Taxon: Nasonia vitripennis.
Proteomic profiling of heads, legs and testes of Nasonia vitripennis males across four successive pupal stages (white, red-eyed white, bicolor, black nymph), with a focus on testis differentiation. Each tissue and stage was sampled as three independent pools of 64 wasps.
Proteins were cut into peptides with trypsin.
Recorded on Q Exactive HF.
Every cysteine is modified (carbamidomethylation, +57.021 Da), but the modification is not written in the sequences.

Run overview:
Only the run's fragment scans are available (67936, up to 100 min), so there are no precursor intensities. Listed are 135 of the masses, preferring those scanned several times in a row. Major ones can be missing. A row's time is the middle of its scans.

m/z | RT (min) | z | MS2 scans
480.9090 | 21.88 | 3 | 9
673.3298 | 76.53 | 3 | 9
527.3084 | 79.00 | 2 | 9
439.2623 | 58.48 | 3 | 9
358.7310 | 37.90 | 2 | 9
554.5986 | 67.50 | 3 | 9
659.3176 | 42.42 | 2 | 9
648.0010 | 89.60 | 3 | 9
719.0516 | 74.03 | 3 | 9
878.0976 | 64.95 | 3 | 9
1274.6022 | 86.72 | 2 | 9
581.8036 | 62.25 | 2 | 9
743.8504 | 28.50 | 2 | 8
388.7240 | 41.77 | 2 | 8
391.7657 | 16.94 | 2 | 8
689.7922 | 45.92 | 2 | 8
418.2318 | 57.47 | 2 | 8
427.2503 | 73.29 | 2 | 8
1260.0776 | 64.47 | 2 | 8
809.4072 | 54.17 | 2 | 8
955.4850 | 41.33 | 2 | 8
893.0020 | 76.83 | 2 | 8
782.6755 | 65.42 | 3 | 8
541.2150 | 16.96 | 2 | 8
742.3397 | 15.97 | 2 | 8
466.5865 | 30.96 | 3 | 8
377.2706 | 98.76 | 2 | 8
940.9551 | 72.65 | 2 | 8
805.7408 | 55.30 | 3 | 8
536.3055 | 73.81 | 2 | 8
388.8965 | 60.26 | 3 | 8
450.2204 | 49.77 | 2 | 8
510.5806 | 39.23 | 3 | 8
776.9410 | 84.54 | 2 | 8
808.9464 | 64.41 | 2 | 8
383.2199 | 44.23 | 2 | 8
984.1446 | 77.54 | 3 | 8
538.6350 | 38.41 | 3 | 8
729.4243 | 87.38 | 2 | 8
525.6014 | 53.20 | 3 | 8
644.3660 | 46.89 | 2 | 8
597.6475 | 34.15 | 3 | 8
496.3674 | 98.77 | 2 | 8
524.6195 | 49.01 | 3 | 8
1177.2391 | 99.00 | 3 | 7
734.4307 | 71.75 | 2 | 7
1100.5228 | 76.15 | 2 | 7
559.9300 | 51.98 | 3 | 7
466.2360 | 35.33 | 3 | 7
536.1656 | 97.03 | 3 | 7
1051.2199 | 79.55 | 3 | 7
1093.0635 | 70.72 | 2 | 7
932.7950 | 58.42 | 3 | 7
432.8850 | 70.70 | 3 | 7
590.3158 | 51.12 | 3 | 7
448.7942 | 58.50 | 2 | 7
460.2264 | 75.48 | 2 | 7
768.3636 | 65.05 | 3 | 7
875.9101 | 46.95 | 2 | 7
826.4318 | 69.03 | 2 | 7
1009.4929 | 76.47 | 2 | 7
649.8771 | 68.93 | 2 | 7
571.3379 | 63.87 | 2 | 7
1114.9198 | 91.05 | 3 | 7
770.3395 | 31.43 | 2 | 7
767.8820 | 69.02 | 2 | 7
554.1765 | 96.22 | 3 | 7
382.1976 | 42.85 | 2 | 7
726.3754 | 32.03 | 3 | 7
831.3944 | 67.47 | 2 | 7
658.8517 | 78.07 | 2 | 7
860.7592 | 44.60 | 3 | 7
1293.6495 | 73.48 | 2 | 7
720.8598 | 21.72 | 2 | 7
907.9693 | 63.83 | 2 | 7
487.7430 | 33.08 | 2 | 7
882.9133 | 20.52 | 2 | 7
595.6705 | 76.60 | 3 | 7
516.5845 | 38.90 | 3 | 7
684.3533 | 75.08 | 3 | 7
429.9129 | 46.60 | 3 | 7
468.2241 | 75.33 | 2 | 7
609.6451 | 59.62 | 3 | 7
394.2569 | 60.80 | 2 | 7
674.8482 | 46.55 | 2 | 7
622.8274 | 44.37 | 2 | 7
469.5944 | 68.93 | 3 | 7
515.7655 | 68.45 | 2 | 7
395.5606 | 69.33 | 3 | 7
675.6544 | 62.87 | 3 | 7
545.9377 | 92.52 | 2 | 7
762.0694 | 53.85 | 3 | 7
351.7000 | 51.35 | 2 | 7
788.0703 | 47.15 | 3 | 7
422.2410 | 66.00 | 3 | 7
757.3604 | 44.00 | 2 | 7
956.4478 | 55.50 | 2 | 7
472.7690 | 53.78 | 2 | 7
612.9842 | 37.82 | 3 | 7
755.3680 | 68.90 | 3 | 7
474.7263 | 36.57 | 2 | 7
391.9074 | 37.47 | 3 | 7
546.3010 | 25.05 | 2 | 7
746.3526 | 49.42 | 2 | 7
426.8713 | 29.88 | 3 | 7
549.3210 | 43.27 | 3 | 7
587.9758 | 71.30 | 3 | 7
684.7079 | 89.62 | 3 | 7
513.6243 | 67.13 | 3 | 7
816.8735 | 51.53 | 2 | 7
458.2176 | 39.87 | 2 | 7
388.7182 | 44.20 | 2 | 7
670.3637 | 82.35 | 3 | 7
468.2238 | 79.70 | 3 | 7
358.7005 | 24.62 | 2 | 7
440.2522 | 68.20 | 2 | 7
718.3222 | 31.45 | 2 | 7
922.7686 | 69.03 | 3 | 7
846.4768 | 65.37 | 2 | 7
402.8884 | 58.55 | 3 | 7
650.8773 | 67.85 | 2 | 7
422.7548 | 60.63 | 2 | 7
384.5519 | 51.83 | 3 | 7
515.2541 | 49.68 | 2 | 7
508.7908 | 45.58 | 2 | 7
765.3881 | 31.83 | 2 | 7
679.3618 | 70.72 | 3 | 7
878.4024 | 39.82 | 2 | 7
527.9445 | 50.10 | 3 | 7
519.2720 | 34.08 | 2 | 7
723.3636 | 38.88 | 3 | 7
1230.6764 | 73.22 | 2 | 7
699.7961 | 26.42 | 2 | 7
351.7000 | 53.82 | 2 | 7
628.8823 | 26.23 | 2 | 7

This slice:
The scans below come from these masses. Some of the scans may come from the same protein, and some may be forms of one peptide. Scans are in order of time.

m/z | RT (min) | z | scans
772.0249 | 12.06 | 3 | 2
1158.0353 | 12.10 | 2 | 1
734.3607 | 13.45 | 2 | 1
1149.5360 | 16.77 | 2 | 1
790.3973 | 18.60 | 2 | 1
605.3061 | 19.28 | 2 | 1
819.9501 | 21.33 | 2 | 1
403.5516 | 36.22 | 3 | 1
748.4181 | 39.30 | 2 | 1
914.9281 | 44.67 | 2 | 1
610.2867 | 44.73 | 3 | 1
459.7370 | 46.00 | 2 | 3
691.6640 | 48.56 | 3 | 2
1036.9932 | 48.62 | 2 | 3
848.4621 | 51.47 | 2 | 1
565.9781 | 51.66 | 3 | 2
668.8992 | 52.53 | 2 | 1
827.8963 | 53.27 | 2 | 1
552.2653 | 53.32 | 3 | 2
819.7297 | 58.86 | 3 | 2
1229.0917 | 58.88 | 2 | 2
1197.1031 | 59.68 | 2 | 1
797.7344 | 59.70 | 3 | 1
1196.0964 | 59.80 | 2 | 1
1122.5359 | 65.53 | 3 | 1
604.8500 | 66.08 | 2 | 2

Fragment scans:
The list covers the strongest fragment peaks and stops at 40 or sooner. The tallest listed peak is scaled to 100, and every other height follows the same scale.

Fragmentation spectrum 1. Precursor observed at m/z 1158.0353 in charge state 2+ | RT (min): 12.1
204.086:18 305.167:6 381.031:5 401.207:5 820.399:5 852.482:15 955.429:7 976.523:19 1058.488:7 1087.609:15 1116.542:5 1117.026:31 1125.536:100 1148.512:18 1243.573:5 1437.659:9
Putative IDs:
* SATGENDRVQGQGHGNQINGM[+15.9949]K via the M+1 peak [0.60]
Labelled peaks: y7 (820.40), b10 (1058.49), b12 (1243.57), b14 (1437.66), parent-CH4SO(2+) (1125.54), parent-H2O(2+) (1148.51)

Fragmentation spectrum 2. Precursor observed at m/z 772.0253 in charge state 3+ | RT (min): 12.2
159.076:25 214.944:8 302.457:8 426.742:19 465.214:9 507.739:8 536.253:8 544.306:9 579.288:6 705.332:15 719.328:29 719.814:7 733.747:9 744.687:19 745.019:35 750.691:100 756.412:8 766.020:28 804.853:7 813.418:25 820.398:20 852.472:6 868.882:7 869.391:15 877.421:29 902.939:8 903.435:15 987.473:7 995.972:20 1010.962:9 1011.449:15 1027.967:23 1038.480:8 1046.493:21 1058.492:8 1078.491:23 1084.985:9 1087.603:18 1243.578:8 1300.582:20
Putative IDs:
* SATGENDRVQGQGHGNQINGM[+15.9949]K [0.99]
Labelled peaks: y4 (465.21), y7 (820.40), y8 (877.42), y9(2+) (507.74), y10(2+) (536.25), y19(2+) (1027.97), y20(2+) (1078.49), b2 (159.08), b10 (1058.49), b12 (1243.58), b13 (1300.58), b14(2+) (719.33), b16(2+) (804.85), b17(2+) (868.88), b20(2+) (1010.96), y8-CH4SO (813.42), y16-NH3(2+) (869.39), y19-CH4SO(2+) (995.97), y20-CH4SO(2+) (1046.49), parent-CH4SO(3+) (750.69), parent-H2O(3+) (766.02)

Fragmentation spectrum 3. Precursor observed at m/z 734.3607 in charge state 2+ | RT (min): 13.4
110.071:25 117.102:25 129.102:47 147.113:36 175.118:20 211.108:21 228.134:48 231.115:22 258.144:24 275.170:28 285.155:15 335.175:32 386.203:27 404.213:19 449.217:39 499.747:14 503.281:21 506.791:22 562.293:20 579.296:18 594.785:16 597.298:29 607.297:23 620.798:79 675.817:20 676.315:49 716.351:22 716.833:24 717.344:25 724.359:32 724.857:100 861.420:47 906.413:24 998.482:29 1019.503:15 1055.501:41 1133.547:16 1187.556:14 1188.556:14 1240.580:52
Putative IDs:
* VQGQGHGNQINGMK [0.99]
Labelled peaks: y1 (147.11), y3 (335.18), y4 (449.22), y5 (562.29), y8 (861.42), y9 (998.48), y9(2+) (499.75), y10 (1055.50), y12 (1240.58), y12(2+) (620.80), b2 (228.13), b3 (285.16), b6 (607.30), b9 (906.41), b10 (1019.50), b11 (1133.55), y1-H2O (129.10), y13-NH3(2+) (676.32), b2-NH3 (211.11), a6 (579.30), imm. H (110.07)

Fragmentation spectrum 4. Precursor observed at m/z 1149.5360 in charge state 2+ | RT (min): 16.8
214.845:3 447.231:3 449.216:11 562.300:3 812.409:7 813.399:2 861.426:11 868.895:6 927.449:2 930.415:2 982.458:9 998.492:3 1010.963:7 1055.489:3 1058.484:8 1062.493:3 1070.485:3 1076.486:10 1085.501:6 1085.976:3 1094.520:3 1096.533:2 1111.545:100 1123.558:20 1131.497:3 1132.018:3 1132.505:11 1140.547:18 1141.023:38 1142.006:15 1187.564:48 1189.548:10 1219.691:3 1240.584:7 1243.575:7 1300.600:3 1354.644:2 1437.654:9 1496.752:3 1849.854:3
Relative to scan 2, the neutral mass is about 16.00 Da lighter. Shared peaks include that scan's b10, b12, b13, b17(2+) and b20(2+). Shifted by that mass, divided by the ion's charge: that scan's y4 to 449.22, y8 to 861.43, y20(2+) to 1070.49.
Putative IDs:
* SATGENDRVQGQGHGNQINGMK [0.99]
Labelled peaks: y4 (449.22), y5 (562.30), y8 (861.43), y9 (998.49), y10 (1055.49), y12 (1240.58), y15(2+) (812.41), y20(2+) (1070.49), b9 (930.42), b10 (1058.48), b12 (1243.58), b13 (1300.60), b14 (1437.65), b17(2+) (868.90), b18 (1849.85), b19(2+) (982.46), b20(2+) (1010.96), b21(2+) (1076.49), parent-H2O(2+) (1140.55), parent-NH3(2+) (1141.02)

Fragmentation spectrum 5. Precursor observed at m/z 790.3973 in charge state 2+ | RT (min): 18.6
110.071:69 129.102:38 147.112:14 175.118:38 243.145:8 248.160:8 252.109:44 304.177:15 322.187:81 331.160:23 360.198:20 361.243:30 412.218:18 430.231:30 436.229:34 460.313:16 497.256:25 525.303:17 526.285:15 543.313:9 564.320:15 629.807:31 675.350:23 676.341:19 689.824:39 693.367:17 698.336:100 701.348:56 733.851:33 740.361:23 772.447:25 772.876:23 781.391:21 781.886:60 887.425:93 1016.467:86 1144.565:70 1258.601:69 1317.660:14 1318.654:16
Putative IDs:
* LAHNKEWGFHNAR [0.99]
Labelled peaks: y1 (175.12), y3 (360.20), y4 (497.26), y6 (701.35), y7 (887.43), y8 (1016.47), y9 (1144.57), y10 (1258.60), y10(2+) (629.81), y11(2+) (698.34), y12(2+) (733.85), b3 (322.19), b4 (436.23), b5 (564.32), b6 (693.37), y11-NH3(2+) (689.82), b3-H2O (304.18), b6-H2O (675.35), b6-NH3 (676.34), parent-H2O(2+) (781.39), parent-NH3(2+) (781.89), int. NK (243.15), int. HN (252.11), imm. H (110.07)

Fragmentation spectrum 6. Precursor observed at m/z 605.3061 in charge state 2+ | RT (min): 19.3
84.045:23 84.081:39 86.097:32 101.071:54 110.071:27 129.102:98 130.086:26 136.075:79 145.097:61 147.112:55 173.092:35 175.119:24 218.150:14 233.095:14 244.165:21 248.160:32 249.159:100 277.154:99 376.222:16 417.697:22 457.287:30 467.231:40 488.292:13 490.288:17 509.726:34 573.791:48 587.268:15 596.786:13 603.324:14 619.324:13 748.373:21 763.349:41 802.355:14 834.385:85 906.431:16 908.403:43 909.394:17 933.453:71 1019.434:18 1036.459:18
Putative IDs:
* YLVACDANRK [0.99]
Labelled peaks: y1 (147.11), y4 (488.29), y5 (603.32), y6 (763.35), y7 (834.39), y7(2+) (417.70), y8 (933.45), y8(2+) (467.23), b2 (277.15), b3 (376.22), y1-H2O (129.10), y1-NH3 (130.09), a2 (249.16), parent-NH3(2+) (596.79), imm. K-NH3 (84.08), imm. L/I (86.10), imm. Y (136.08)

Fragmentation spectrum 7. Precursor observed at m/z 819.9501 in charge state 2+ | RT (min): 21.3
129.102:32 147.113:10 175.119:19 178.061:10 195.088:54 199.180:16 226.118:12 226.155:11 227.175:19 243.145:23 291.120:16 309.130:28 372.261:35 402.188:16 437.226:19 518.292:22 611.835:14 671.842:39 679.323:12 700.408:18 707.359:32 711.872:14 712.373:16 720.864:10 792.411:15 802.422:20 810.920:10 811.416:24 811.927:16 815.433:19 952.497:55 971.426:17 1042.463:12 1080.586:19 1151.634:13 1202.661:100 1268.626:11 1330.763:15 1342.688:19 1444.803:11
Putative IDs:
* GHNKPITVLTTSQDK [0.90]
Labelled peaks: y1 (147.11), y6 (679.32), y7 (792.41), y11 (1202.66), y12 (1330.76), y13 (1444.80), b2 (195.09), b3 (309.13), b4 (437.23), y1-H2O (129.10), b3-H2O (291.12)

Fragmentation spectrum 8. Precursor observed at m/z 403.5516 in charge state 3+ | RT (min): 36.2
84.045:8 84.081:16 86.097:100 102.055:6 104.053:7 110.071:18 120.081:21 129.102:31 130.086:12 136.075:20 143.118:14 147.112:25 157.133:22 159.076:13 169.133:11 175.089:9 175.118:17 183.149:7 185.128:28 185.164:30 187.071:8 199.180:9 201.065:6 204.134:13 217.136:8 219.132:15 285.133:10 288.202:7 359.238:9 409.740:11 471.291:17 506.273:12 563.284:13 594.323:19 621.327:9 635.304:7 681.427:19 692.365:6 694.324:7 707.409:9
Putative IDs:
* NEFHPIGGPIK [0.90]
Labelled peaks: y1 (147.11), y5 (471.29), y7 (681.43), y8(2+) (409.74), y1-H2O (129.10), y1-NH3 (130.09), imm. E-H2O (84.05), imm. K-NH3 (84.08), imm. L/I (86.10), imm. E (102.06), imm. H (110.07), imm. F (120.08)

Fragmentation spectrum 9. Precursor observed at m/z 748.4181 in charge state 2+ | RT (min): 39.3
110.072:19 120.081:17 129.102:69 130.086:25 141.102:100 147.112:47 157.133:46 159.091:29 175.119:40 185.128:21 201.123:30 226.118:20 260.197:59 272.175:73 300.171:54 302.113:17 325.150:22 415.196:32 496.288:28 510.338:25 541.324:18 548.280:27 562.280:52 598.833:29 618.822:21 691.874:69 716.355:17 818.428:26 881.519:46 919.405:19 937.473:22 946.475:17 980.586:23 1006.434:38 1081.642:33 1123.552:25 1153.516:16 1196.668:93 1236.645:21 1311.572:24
Putative IDs:
* IWDTVNKEHILK [0.99]
Labelled peaks: y1 (147.11), y2 (260.20), y4 (510.34), y7 (881.52), y8 (980.59), y9 (1081.64), y9(2+) (541.32), y10 (1196.67), y10(2+) (598.83), y11(2+) (691.87), b2 (300.17), b3 (415.20), b9 (1123.55), b9(2+) (562.28), b10 (1236.65), b10(2+) (618.82), y1-H2O (129.10), y1-NH3 (130.09), a2 (272.18), int. TV (201.12), int. WD (302.11), imm. H (110.07), imm. W (159.09)

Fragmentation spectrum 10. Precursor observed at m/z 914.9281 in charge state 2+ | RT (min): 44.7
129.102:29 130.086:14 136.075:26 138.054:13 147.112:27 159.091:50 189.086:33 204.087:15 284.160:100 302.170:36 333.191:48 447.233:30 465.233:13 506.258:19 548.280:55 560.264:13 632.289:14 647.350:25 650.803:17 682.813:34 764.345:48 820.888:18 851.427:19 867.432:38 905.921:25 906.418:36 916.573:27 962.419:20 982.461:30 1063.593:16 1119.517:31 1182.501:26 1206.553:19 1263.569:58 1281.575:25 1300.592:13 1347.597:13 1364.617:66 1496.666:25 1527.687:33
Putative IDs:
* STIYTGSHDGYVTNWK [0.99]
Labelled peaks: y1 (147.11), y2 (333.19), y3 (447.23), y4 (548.28), y5 (647.35), y7 (867.43), y8 (982.46), y9 (1119.52), y9(2+) (560.26), y10 (1206.55), y11 (1263.57), y11(2+) (632.29), y12 (1364.62), y12(2+) (682.81), y13 (1527.69), y13(2+) (764.35), y14(2+) (820.89), b2 (189.09), b3 (302.17), b4 (465.23), b9 (962.42), b11 (1182.50), b12 (1281.58), b14 (1496.67), y1-H2O (129.10), y1-NH3 (130.09), y12-NH3 (1347.60), b3-H2O (284.16), parent-H2O(2+) (905.92), parent-NH3(2+) (906.42), imm. Y (136.08), imm. W (159.09)

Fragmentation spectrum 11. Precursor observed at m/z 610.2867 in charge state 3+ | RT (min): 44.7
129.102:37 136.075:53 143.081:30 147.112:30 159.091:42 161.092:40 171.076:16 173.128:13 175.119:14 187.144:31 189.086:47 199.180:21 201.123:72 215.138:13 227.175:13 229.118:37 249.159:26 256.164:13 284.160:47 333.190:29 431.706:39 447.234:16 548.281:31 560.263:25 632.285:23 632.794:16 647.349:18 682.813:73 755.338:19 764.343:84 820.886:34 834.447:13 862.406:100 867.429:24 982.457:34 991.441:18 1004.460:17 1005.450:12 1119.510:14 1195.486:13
Same neutral mass as scan 10, at another charge and at about the same time. The peaks in common include that scan's y7, y8, y9, y9(2+), y11(2+), y12(2+), y13(2+) and y14(2+).
Putative IDs:
* STIYTGSHDGYVTNWK [0.99]
Labelled peaks: y1 (147.11), y2 (333.19), y3 (447.23), y4 (548.28), y5 (647.35), y7 (867.43), y8 (982.46), y9 (1119.51), y9(2+) (560.26), y11(2+) (632.29), y12(2+) (682.81), y13(2+) (764.34), y14(2+) (820.89), b2 (189.09), y1-H2O (129.10), y13-H2O(2+) (755.34), y15-H2O(2+) (862.41), b2-H2O (171.08), b3-H2O (284.16), a2 (161.09), int. VT-CO (173.13), int. TI-CO (187.14), int. VT (201.12), int. TI (215.14), imm. Y (136.08), imm. W (159.09)

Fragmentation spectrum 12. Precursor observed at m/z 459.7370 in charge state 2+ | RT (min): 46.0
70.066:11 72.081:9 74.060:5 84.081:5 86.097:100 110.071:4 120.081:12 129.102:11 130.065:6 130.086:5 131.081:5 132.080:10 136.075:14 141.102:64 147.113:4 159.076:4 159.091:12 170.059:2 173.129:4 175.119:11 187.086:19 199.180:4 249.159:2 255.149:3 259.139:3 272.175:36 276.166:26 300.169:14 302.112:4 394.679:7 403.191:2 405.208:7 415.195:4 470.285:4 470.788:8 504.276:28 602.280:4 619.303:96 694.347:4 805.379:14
Putative IDs:
* LWDVETR [0.99]
Labelled peaks: y1 (175.12), y2 (276.17), y3 (405.21), y4 (504.28), y5 (619.30), y6 (805.38), y6(2+) (403.19), b2 (300.17), b3 (415.20), y2-NH3 (259.14), y5-NH3 (602.28), y6-NH3(2+) (394.68), a2 (272.18), int. WD (302.11), imm. V (72.08), imm. T (74.06), imm. L/I (86.10), imm. W (159.09)

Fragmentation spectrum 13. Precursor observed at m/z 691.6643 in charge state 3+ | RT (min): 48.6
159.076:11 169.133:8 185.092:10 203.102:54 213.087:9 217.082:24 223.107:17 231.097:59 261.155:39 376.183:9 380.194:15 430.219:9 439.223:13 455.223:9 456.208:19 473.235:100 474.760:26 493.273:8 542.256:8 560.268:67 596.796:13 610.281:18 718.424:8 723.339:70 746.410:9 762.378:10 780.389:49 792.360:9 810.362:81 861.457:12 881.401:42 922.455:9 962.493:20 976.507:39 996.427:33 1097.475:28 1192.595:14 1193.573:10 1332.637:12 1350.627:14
Putative IDs:
* TELEHLGPVTDASYSPDNK [0.99]
Labelled peaks: y2 (261.16), y3 (376.18), y4 (473.24), y5 (560.27), y7 (810.36), y8 (881.40), y9 (996.43), y10 (1097.48), b2 (231.10), b5 (610.28), b7 (780.39), b8(2+) (439.22), b9 (976.51), b11 (1192.60), b11(2+) (596.80), y4-H2O (455.22), y4-NH3 (456.21), y5-H2O (542.26), y7-H2O (792.36), b2-H2O (213.09), b7-H2O (762.38), b8-H2O(2+) (430.22), b13-H2O (1332.64), a2 (203.10), int. AS (159.08), int. SP (185.09), int. TD (217.08), int. LEH (380.19), int. LEHL (493.27)

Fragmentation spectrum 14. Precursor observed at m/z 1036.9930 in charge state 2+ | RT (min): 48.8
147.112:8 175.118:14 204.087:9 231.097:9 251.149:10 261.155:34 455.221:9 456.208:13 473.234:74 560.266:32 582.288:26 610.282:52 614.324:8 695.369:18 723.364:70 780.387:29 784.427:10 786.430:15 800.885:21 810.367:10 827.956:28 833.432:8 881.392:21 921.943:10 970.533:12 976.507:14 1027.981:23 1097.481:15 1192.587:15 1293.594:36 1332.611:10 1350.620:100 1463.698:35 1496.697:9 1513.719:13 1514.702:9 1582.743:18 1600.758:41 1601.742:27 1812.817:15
Same neutral mass as scan 13, in a different charge state and at about the same time. Shared peaks include that scan's b9, b11, y2, y4, y5, y7, y8 and y10.
Putative IDs:
* TELEHLGPVTDASYSPDNK [0.99]
Labelled peaks: y1 (147.11), y2 (261.16), y4 (473.23), y5 (560.27), y7 (810.37), y8 (881.39), y10 (1097.48), y12 (1293.59), y13 (1350.62), y14 (1463.70), y17(2+) (921.94), b2 (231.10), b5 (610.28), b6 (723.36), b7 (780.39), b9 (976.51), b11 (1192.59), b14 (1513.72), b15 (1600.76), b15(2+) (800.89), b17 (1812.82), y4-H2O (455.22), y4-NH3 (456.21), y13-H2O (1332.61), b15-H2O (1582.74), a5 (582.29), a6 (695.37), parent-H2O(2+) (1027.98), int. HL (251.15)

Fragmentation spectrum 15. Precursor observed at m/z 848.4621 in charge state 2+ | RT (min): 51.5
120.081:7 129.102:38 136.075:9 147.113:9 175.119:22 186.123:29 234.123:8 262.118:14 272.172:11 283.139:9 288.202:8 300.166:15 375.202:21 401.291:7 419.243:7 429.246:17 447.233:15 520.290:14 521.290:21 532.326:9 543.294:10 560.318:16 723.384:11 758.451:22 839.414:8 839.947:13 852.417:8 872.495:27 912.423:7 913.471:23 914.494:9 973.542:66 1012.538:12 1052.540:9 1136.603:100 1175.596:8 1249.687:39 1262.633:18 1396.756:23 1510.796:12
Putative IDs:
* GKNFLYTNGNSVIIR [0.99]
Labelled peaks: y1 (175.12), y2 (288.20), y3 (401.29), y7 (758.45), y8 (872.50), y9 (973.54), y10 (1136.60), y11 (1249.69), y12 (1396.76), y13 (1510.80), b2 (186.12), b3 (300.17), b4 (447.23), b5 (560.32), b6 (723.38), b3-NH3 (283.14), b5-NH3 (543.29), a3 (272.17), a4 (419.24), a5 (532.33), parent-NH3(2+) (839.95), int. NF-CO (234.12), int. NF (262.12), int. NFL (375.20), imm. F (120.08), imm. Y (136.08)

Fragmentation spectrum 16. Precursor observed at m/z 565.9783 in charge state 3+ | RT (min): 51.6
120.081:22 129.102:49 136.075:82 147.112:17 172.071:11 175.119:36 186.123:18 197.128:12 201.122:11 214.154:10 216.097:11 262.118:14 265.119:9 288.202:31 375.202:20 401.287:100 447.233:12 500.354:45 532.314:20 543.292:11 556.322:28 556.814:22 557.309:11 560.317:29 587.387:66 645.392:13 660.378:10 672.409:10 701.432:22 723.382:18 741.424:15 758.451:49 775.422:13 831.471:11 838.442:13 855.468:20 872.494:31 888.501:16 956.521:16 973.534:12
The same neutral mass as scan 15, in a different charge state and at about the same time. Recurring here: scan 15's b5, b6, y1, y2, y3, y7, y8 and y9.
Putative IDs:
* GKNFLYTNGNSVIIR [0.98]
Labelled peaks: y1 (175.12), y2 (288.20), y3 (401.29), y4 (500.35), y5 (587.39), y6 (701.43), y7 (758.45), y8 (872.49), y9 (973.53), b2 (186.12), b4 (447.23), b5 (560.32), b6 (723.38), y7-NH3 (741.42), y8-NH3 (855.47), y9-NH3 (956.52), b5-NH3 (543.29), int. NG (172.07), int. TN (216.10), int. NF (262.12), int. YT (265.12), int. NFL (375.20), imm. F (120.08), imm. Y (136.08)

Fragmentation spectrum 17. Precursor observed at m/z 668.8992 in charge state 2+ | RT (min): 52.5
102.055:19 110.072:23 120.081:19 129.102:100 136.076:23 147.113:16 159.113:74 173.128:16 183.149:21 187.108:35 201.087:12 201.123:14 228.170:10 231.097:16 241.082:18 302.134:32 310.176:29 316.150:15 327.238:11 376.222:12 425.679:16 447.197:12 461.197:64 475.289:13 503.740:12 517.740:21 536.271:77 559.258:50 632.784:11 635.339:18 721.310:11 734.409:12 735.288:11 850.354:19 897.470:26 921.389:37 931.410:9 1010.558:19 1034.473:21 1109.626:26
Putative IDs:
* KVVLYVVPEYK [0.99]
Labelled peaks: y1 (147.11), y2 (310.18), y4 (536.27), y5 (635.34), y6 (734.41), y7 (897.47), y8 (1010.56), y9 (1109.63), b2 (228.17), b3 (327.24), y1-H2O (129.10), int. VLY (376.22), int. VVLY (475.29), imm. E (102.06), imm. Y (136.08)

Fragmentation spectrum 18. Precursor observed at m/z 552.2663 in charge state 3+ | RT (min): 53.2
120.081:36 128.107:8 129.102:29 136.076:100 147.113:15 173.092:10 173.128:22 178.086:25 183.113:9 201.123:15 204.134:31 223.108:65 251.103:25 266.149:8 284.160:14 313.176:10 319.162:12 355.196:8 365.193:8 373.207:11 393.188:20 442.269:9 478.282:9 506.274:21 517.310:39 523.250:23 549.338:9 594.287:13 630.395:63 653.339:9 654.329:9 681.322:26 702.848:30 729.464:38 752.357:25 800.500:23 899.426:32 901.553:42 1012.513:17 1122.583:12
Putative IDs:
* YSPTGHLFASAGFDGK [0.99]
Labelled peaks: y1 (147.11), y2 (204.13), y3 (319.16), y5 (523.25), y6 (594.29), y7 (681.32), y8 (752.36), y9 (899.43), y10 (1012.51), y13(2+) (654.33), y14(2+) (702.85), b2 (251.10), y1-H2O (129.10), a2 (223.11), int. PTGH (393.19), int. PTGHL (506.27), int. PTGHLF (653.34), imm. F (120.08), imm. Y (136.08)
Probable second peptide in the scan: VTTAVLSIAAR, charge 2, m/z 551.34; its peaks: b2 (201.12), b4 (373.21), y5 (517.31), y6 (630.40), y7 (729.46), y8 (800.50), y9 (901.55)

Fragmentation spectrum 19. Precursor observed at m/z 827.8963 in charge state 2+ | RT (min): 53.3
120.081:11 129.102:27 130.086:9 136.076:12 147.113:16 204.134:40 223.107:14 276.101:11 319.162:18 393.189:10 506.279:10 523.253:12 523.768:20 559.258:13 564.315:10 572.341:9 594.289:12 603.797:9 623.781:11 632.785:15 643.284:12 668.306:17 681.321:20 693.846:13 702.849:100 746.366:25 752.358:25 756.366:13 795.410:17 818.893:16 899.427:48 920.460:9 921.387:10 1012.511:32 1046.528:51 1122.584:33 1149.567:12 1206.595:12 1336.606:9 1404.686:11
Same neutral mass as scan 18, in a different charge state and at about the same time. Shared peaks include scan 18's y3, y5, y6, y7, y8, y9, y10 and y14(2+).
Putative IDs:
* YSPTGHLFASAGFDGK [0.99]
Labelled peaks: y1 (147.11), y2 (204.13), y3 (319.16), y5 (523.25), y6 (594.29), y7 (681.32), y8 (752.36), y9 (899.43), y10 (1012.51), y11 (1149.57), y12 (1206.60), y12(2+) (603.80), y14 (1404.69), y14(2+) (702.85), y15(2+) (746.37), b6 (643.28), b7 (756.37), y1-H2O (129.10), y1-NH3 (130.09), y14-H2O(2+) (693.85), a2 (223.11), parent-H2O(2+) (818.89), int. PTGH (393.19), imm. F (120.08), imm. Y (136.08)

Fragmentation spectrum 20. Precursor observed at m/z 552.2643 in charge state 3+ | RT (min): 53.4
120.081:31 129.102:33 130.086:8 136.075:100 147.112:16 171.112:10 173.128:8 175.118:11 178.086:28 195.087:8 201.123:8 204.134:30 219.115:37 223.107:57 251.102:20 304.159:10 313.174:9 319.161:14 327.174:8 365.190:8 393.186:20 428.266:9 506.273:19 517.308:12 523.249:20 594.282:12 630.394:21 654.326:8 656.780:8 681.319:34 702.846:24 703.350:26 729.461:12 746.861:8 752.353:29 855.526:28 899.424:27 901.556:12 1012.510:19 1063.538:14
Same precursor as scan 18 and at about the same time. Recurring here: scan 18's y5, y6, y7, y8, y9, y10, y13(2+) and y14(2+).
Putative IDs:
* YSPTGHLFASAGFDGK [0.99]
Labelled peaks: y1 (147.11), y2 (204.13), y3 (319.16), y5 (523.25), y6 (594.28), y7 (681.32), y8 (752.35), y9 (899.42), y10 (1012.51), y13(2+) (654.33), y14(2+) (702.85), b2 (251.10), y1-H2O (129.10), y1-NH3 (130.09), a2 (223.11), int. GH (195.09), int. PTGH (393.19), int. PTGHL (506.27), imm. F (120.08), imm. Y (136.08), y14(2+) 13C (703.35)

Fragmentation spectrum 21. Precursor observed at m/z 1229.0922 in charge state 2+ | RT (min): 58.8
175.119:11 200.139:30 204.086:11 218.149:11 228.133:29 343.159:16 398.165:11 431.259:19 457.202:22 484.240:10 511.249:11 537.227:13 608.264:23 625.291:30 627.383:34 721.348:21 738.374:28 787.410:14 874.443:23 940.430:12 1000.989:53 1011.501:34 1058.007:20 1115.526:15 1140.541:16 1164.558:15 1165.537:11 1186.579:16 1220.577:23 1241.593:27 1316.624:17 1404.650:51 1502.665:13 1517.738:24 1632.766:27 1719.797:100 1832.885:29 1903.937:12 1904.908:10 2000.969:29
Putative IDs:
* NIDNPAISDIYTEHSCPVNVAK [0.99]
Labelled peaks: y2 (218.15), y4 (431.26), y6 (627.38), y7 (787.41), y8 (874.44), y9 (1011.50), y10 (1140.54), y11 (1241.59), y12 (1404.65), y13 (1517.74), y14 (1632.77), y15 (1719.80), y16 (1832.89), y18 (2000.97), y18(2+) (1000.99), y19(2+) (1058.01), y20(2+) (1115.53), b2 (228.13), b3 (343.16), b4 (457.20), b6 (625.29), b7 (738.37), b9 (940.43), b5-NH3 (537.23), b6-NH3 (608.26), b7-NH3 (721.35), a2 (200.14), parent-NH3(2+) (1220.58), int. DNPA (398.17), int. PAISD (484.24)

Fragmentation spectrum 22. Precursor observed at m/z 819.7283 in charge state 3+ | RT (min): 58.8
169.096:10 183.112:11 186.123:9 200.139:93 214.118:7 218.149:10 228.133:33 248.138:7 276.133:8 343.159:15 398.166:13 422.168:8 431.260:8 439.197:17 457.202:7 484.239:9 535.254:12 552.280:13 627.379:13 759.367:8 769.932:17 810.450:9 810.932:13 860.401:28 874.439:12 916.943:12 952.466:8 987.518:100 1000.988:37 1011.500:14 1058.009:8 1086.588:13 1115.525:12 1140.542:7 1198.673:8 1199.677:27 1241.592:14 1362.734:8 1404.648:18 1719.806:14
The same neutral mass as scan 21, at another charge and at about the same time. The peaks in common include that scan's y9, y10, y11, y12, y15, y18(2+), y19(2+) and y20(2+).
Putative IDs:
* NIDNPAISDIYTEHSCPVNVAK [0.99]
Labelled peaks: y2 (218.15), y4 (431.26), y6 (627.38), y8 (874.44), y9 (1011.50), y10 (1140.54), y11 (1241.59), y12 (1404.65), y13(2+) (759.37), y15 (1719.81), y15(2+) (860.40), y16(2+) (916.94), y17(2+) (952.47), y18(2+) (1000.99), y19(2+) (1058.01), y20(2+) (1115.53), b2 (228.13), b3 (343.16), b4 (457.20), b4-H2O (439.20), a2 (200.14), int. PA (169.10), int. VN-CO (186.12), int. VN (214.12), int. DNPA (398.17), int. PAISD (484.24)

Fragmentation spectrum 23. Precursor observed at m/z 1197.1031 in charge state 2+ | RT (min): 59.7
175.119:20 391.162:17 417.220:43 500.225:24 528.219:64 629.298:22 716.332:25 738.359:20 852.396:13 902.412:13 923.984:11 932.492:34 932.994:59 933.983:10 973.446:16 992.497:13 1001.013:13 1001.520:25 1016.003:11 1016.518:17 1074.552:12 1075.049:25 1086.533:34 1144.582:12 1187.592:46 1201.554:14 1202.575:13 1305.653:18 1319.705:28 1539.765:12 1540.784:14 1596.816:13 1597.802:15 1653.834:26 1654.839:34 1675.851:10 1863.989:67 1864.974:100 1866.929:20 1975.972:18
Putative IDs:
* NEFHPIGGPIKDIAWSPDNQR via the M+2 peak [0.99]
Labelled peaks: y1 (175.12), y3 (417.22), y5 (629.30), y6 (716.33), y7 (902.41), y8 (973.45), y9 (1086.53), y10 (1201.55), y14 (1596.82), y15 (1653.83), y17 (1863.99), y17(2+) (932.49), y18(2+) (1001.01), y19(2+) (1074.55), b3 (391.16), b4 (528.22), b6 (738.36), b8 (852.40), b12 (1305.65), b15 (1675.85), y17-NH3(2+) (923.98), y18-NH3(2+) (992.50), a4 (500.23), parent-NH3(2+) (1187.59), y17(2+) 13C (932.99), y18(2+) 13C (1001.52), y19(2+) 13C (1075.05), y15 13C (1654.84)

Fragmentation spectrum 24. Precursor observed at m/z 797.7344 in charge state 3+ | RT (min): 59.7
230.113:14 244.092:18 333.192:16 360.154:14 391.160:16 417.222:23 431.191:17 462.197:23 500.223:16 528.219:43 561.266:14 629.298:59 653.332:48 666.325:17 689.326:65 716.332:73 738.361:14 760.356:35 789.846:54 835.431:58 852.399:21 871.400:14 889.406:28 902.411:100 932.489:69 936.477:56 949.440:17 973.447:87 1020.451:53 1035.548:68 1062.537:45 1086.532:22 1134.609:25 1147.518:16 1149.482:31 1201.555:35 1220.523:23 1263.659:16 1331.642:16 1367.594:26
Putative IDs:
* NEFHPIGGPIKDIAWSPDNQR [0.99]
Labelled peaks: y3 (417.22), y5 (629.30), y6 (716.33), y7 (902.41), y8 (973.45), y9 (1086.53), y10 (1201.56), y17(2+) (932.49), b2 (244.09), b3 (391.16), b4 (528.22), b6 (738.36), b8 (852.40), b10 (1062.54), b12(2+) (653.33), a4 (500.22)
Probable second peptide in the scan: GFQEVVTPNIYNSK, charge 2, m/z 798.40; its peaks: b4 (462.20), b5 (561.27), y7 (835.43), y8 (936.48), y9 (1035.55), y10 (1134.61), y11 (1263.66)

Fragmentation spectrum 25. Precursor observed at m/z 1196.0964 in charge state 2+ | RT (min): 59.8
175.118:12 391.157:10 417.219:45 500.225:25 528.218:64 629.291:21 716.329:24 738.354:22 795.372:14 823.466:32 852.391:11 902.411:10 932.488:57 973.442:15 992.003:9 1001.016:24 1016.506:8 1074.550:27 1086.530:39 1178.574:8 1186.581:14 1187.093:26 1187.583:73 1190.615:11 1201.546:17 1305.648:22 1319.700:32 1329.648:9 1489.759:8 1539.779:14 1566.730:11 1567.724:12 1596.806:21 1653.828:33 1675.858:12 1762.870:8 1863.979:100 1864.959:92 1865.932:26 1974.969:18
Same neutral mass as scan 24, at another charge and at about the same time. The peaks in common include scan 24's y3, y5, y6, y7, y8, y9, y10 and y17(2+).
Putative IDs:
* NEFHPIGGPIKDIAWSPDNQR [0.99]
Labelled peaks: y1 (175.12), y3 (417.22), y5 (629.29), y6 (716.33), y7 (902.41), y8 (973.44), y9 (1086.53), y10 (1201.55), y11 (1329.65), y13 (1539.78), y14 (1596.81), y15 (1653.83), y17 (1863.98), y17(2+) (932.49), y18(2+) (1001.02), y19(2+) (1074.55), b3 (391.16), b4 (528.22), b6 (738.35), b7 (795.37), b8 (852.39), b11 (1190.62), b12 (1305.65), b14 (1489.76), b15 (1675.86), b16 (1762.87), b18 (1974.97), y18-H2O(2+) (992.00), a4 (500.23), parent-H2O(2+) (1187.09), parent-NH3(2+) (1187.58)

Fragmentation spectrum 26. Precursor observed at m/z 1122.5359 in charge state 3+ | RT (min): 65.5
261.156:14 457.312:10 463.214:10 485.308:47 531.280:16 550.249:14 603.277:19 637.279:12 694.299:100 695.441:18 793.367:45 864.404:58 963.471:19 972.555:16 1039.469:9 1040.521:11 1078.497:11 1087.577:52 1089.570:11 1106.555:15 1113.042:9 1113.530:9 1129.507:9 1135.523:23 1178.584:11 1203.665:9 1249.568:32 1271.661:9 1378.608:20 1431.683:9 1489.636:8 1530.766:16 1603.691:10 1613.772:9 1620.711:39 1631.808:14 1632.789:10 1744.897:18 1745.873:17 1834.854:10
Putative IDs:
* KVSGLPINYDPSCVTINQENGDVAVGSSSDNK via the M+1 peak [0.99]
Labelled peaks: y2 (261.16), y4 (463.21), y5 (550.25), y6 (637.28), y7 (694.30), y8 (793.37), y9 (864.40), y10 (963.47), y11 (1078.50), y12 (1135.52), y13 (1249.57), y14 (1378.61), y16 (1620.71), y18 (1834.85), b5 (485.31), b7 (695.44), b9 (972.56), b10 (1087.58), b12 (1271.66), b13 (1431.68), b14 (1530.77), b15 (1631.81), b16 (1744.90), y15-NH3 (1489.64), y16-NH3 (1603.69), a5 (457.31), int. PINYD (603.28)

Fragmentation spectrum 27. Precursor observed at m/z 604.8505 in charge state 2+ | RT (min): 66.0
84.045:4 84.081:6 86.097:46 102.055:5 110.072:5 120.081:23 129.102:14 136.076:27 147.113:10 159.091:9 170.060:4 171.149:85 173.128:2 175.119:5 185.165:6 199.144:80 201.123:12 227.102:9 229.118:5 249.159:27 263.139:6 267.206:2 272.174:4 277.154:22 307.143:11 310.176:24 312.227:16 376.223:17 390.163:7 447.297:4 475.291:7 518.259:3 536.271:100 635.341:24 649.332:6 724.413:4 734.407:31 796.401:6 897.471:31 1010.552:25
Against scan 17, the neutral mass is about 128.10 Da lighter. Shared peaks include scan 17's y1, y2, y4, y5, y6, y7 and y8. Shifted by that mass: scan 17's b3 to 199.14 (b2 here).
Putative IDs:
* VVLYVVPEYK [0.99]
Labelled peaks: y1 (147.11), y2 (310.18), y4 (536.27), y5 (635.34), y6 (734.41), y7 (897.47), y8 (1010.55), b2 (199.14), b3 (312.23), b4 (475.29), y1-H2O (129.10), y4-H2O (518.26), a2 (171.15), a4 (447.30), int. PE (227.10), int. LY-CO (249.16), int. YV (263.14), int. LY (277.15), int. VLY (376.22), int. PEY (390.16), imm. E-H2O (84.05), imm. K-NH3 (84.08), imm. L/I (86.10), imm. E (102.06), imm. Y (136.08)

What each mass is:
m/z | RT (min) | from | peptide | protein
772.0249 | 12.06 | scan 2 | SATGENDRVQGQGHGNQINGM[+15.9949]K | Actin-interacting protein 1 (A0A7M7PXV1)
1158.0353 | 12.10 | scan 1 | SATGENDRVQGQGHGNQINGM[+15.9949]K via the M+1 peak (uncertain) | Actin-interacting protein 1 (A0A7M7PXV1), if the peptide is right
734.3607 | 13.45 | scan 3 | VQGQGHGNQINGMK | Actin-interacting protein 1 (A0A7M7PXV1)
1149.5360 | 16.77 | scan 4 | SATGENDRVQGQGHGNQINGMK | Actin-interacting protein 1 (A0A7M7PXV1)
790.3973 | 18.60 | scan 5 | LAHNKEWGFHNAR | Actin-interacting protein 1 (A0A7M7PXV1)
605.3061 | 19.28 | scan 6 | YLVACDANRK | Actin-interacting protein 1 (A0A7M7PXV1)
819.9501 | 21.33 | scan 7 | GHNKPITVLTTSQDK | Actin-interacting protein 1 (A0A7M7PXV1)
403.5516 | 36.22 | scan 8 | NEFHPIGGPIK | Actin-interacting protein 1 (A0A7M7PXV1)
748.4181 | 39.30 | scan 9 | IWDTVNKEHILK | Actin-interacting protein 1 (A0A7M7PXV1)
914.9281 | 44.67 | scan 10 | STIYTGSHDGYVTNWK | Actin-interacting protein 1 (A0A7M7PXV1)
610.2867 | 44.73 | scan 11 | STIYTGSHDGYVTNWK | Actin-interacting protein 1 (A0A7M7PXV1)
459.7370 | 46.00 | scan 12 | LWDVETR | Actin-interacting protein 1 (A0A7M7PXV1)
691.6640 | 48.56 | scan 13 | TELEHLGPVTDASYSPDNK | Actin-interacting protein 1 (A0A7M7PXV1)
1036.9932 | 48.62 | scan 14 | TELEHLGPVTDASYSPDNK | Actin-interacting protein 1 (A0A7M7PXV1)
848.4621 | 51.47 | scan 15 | GKNFLYTNGNSVIIR | Actin-interacting protein 1 (A0A7M7PXV1)
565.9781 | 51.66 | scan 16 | GKNFLYTNGNSVIIR | Actin-interacting protein 1 (A0A7M7PXV1)
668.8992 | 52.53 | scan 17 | KVVLYVVPEYK | Actin-interacting protein 1 (A0A7M7PXV1)
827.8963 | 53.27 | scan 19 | YSPTGHLFASAGFDGK | Actin-interacting protein 1 (A0A7M7PXV1)
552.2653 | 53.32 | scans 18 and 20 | YSPTGHLFASAGFDGK | Actin-interacting protein 1 (A0A7M7PXV1)
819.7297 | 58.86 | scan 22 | NIDNPAISDIYTEHSCPVNVAK | Actin-interacting protein 1 (A0A7M7PXV1)
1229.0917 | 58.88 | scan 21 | NIDNPAISDIYTEHSCPVNVAK | Actin-interacting protein 1 (A0A7M7PXV1)
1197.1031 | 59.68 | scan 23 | NEFHPIGGPIKDIAWSPDNQR via the M+2 peak | Actin-interacting protein 1 (A0A7M7PXV1)
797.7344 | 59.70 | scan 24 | NEFHPIGGPIKDIAWSPDNQR | Actin-interacting protein 1 (A0A7M7PXV1)
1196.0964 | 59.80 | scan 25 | NEFHPIGGPIKDIAWSPDNQR | Actin-interacting protein 1 (A0A7M7PXV1)
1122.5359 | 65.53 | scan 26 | KVSGLPINYDPSCVTINQENGDVAVGSSSDNK via the M+1 peak | Actin-interacting protein 1 (A0A7M7PXV1)
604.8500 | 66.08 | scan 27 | VVLYVVPEYK | Actin-interacting protein 1 (A0A7M7PXV1)

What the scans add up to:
- Scans 2, 3, 4, 5, 6, 7, 8, 9, 10, 11, 12, 13, 14, 15, 16, 17, 18, 19, 20, 21, 22, 23, 24, 25, 26 and 27: 17 peptides of Actin-interacting protein 1 (A0A7M7PXV1). These scans cover residues 29-65, 84-116, 197-212, 259-265, 317-369, 432-463, 478-516 and 518-530 of its 603 residues. Scan 1 may belong here too.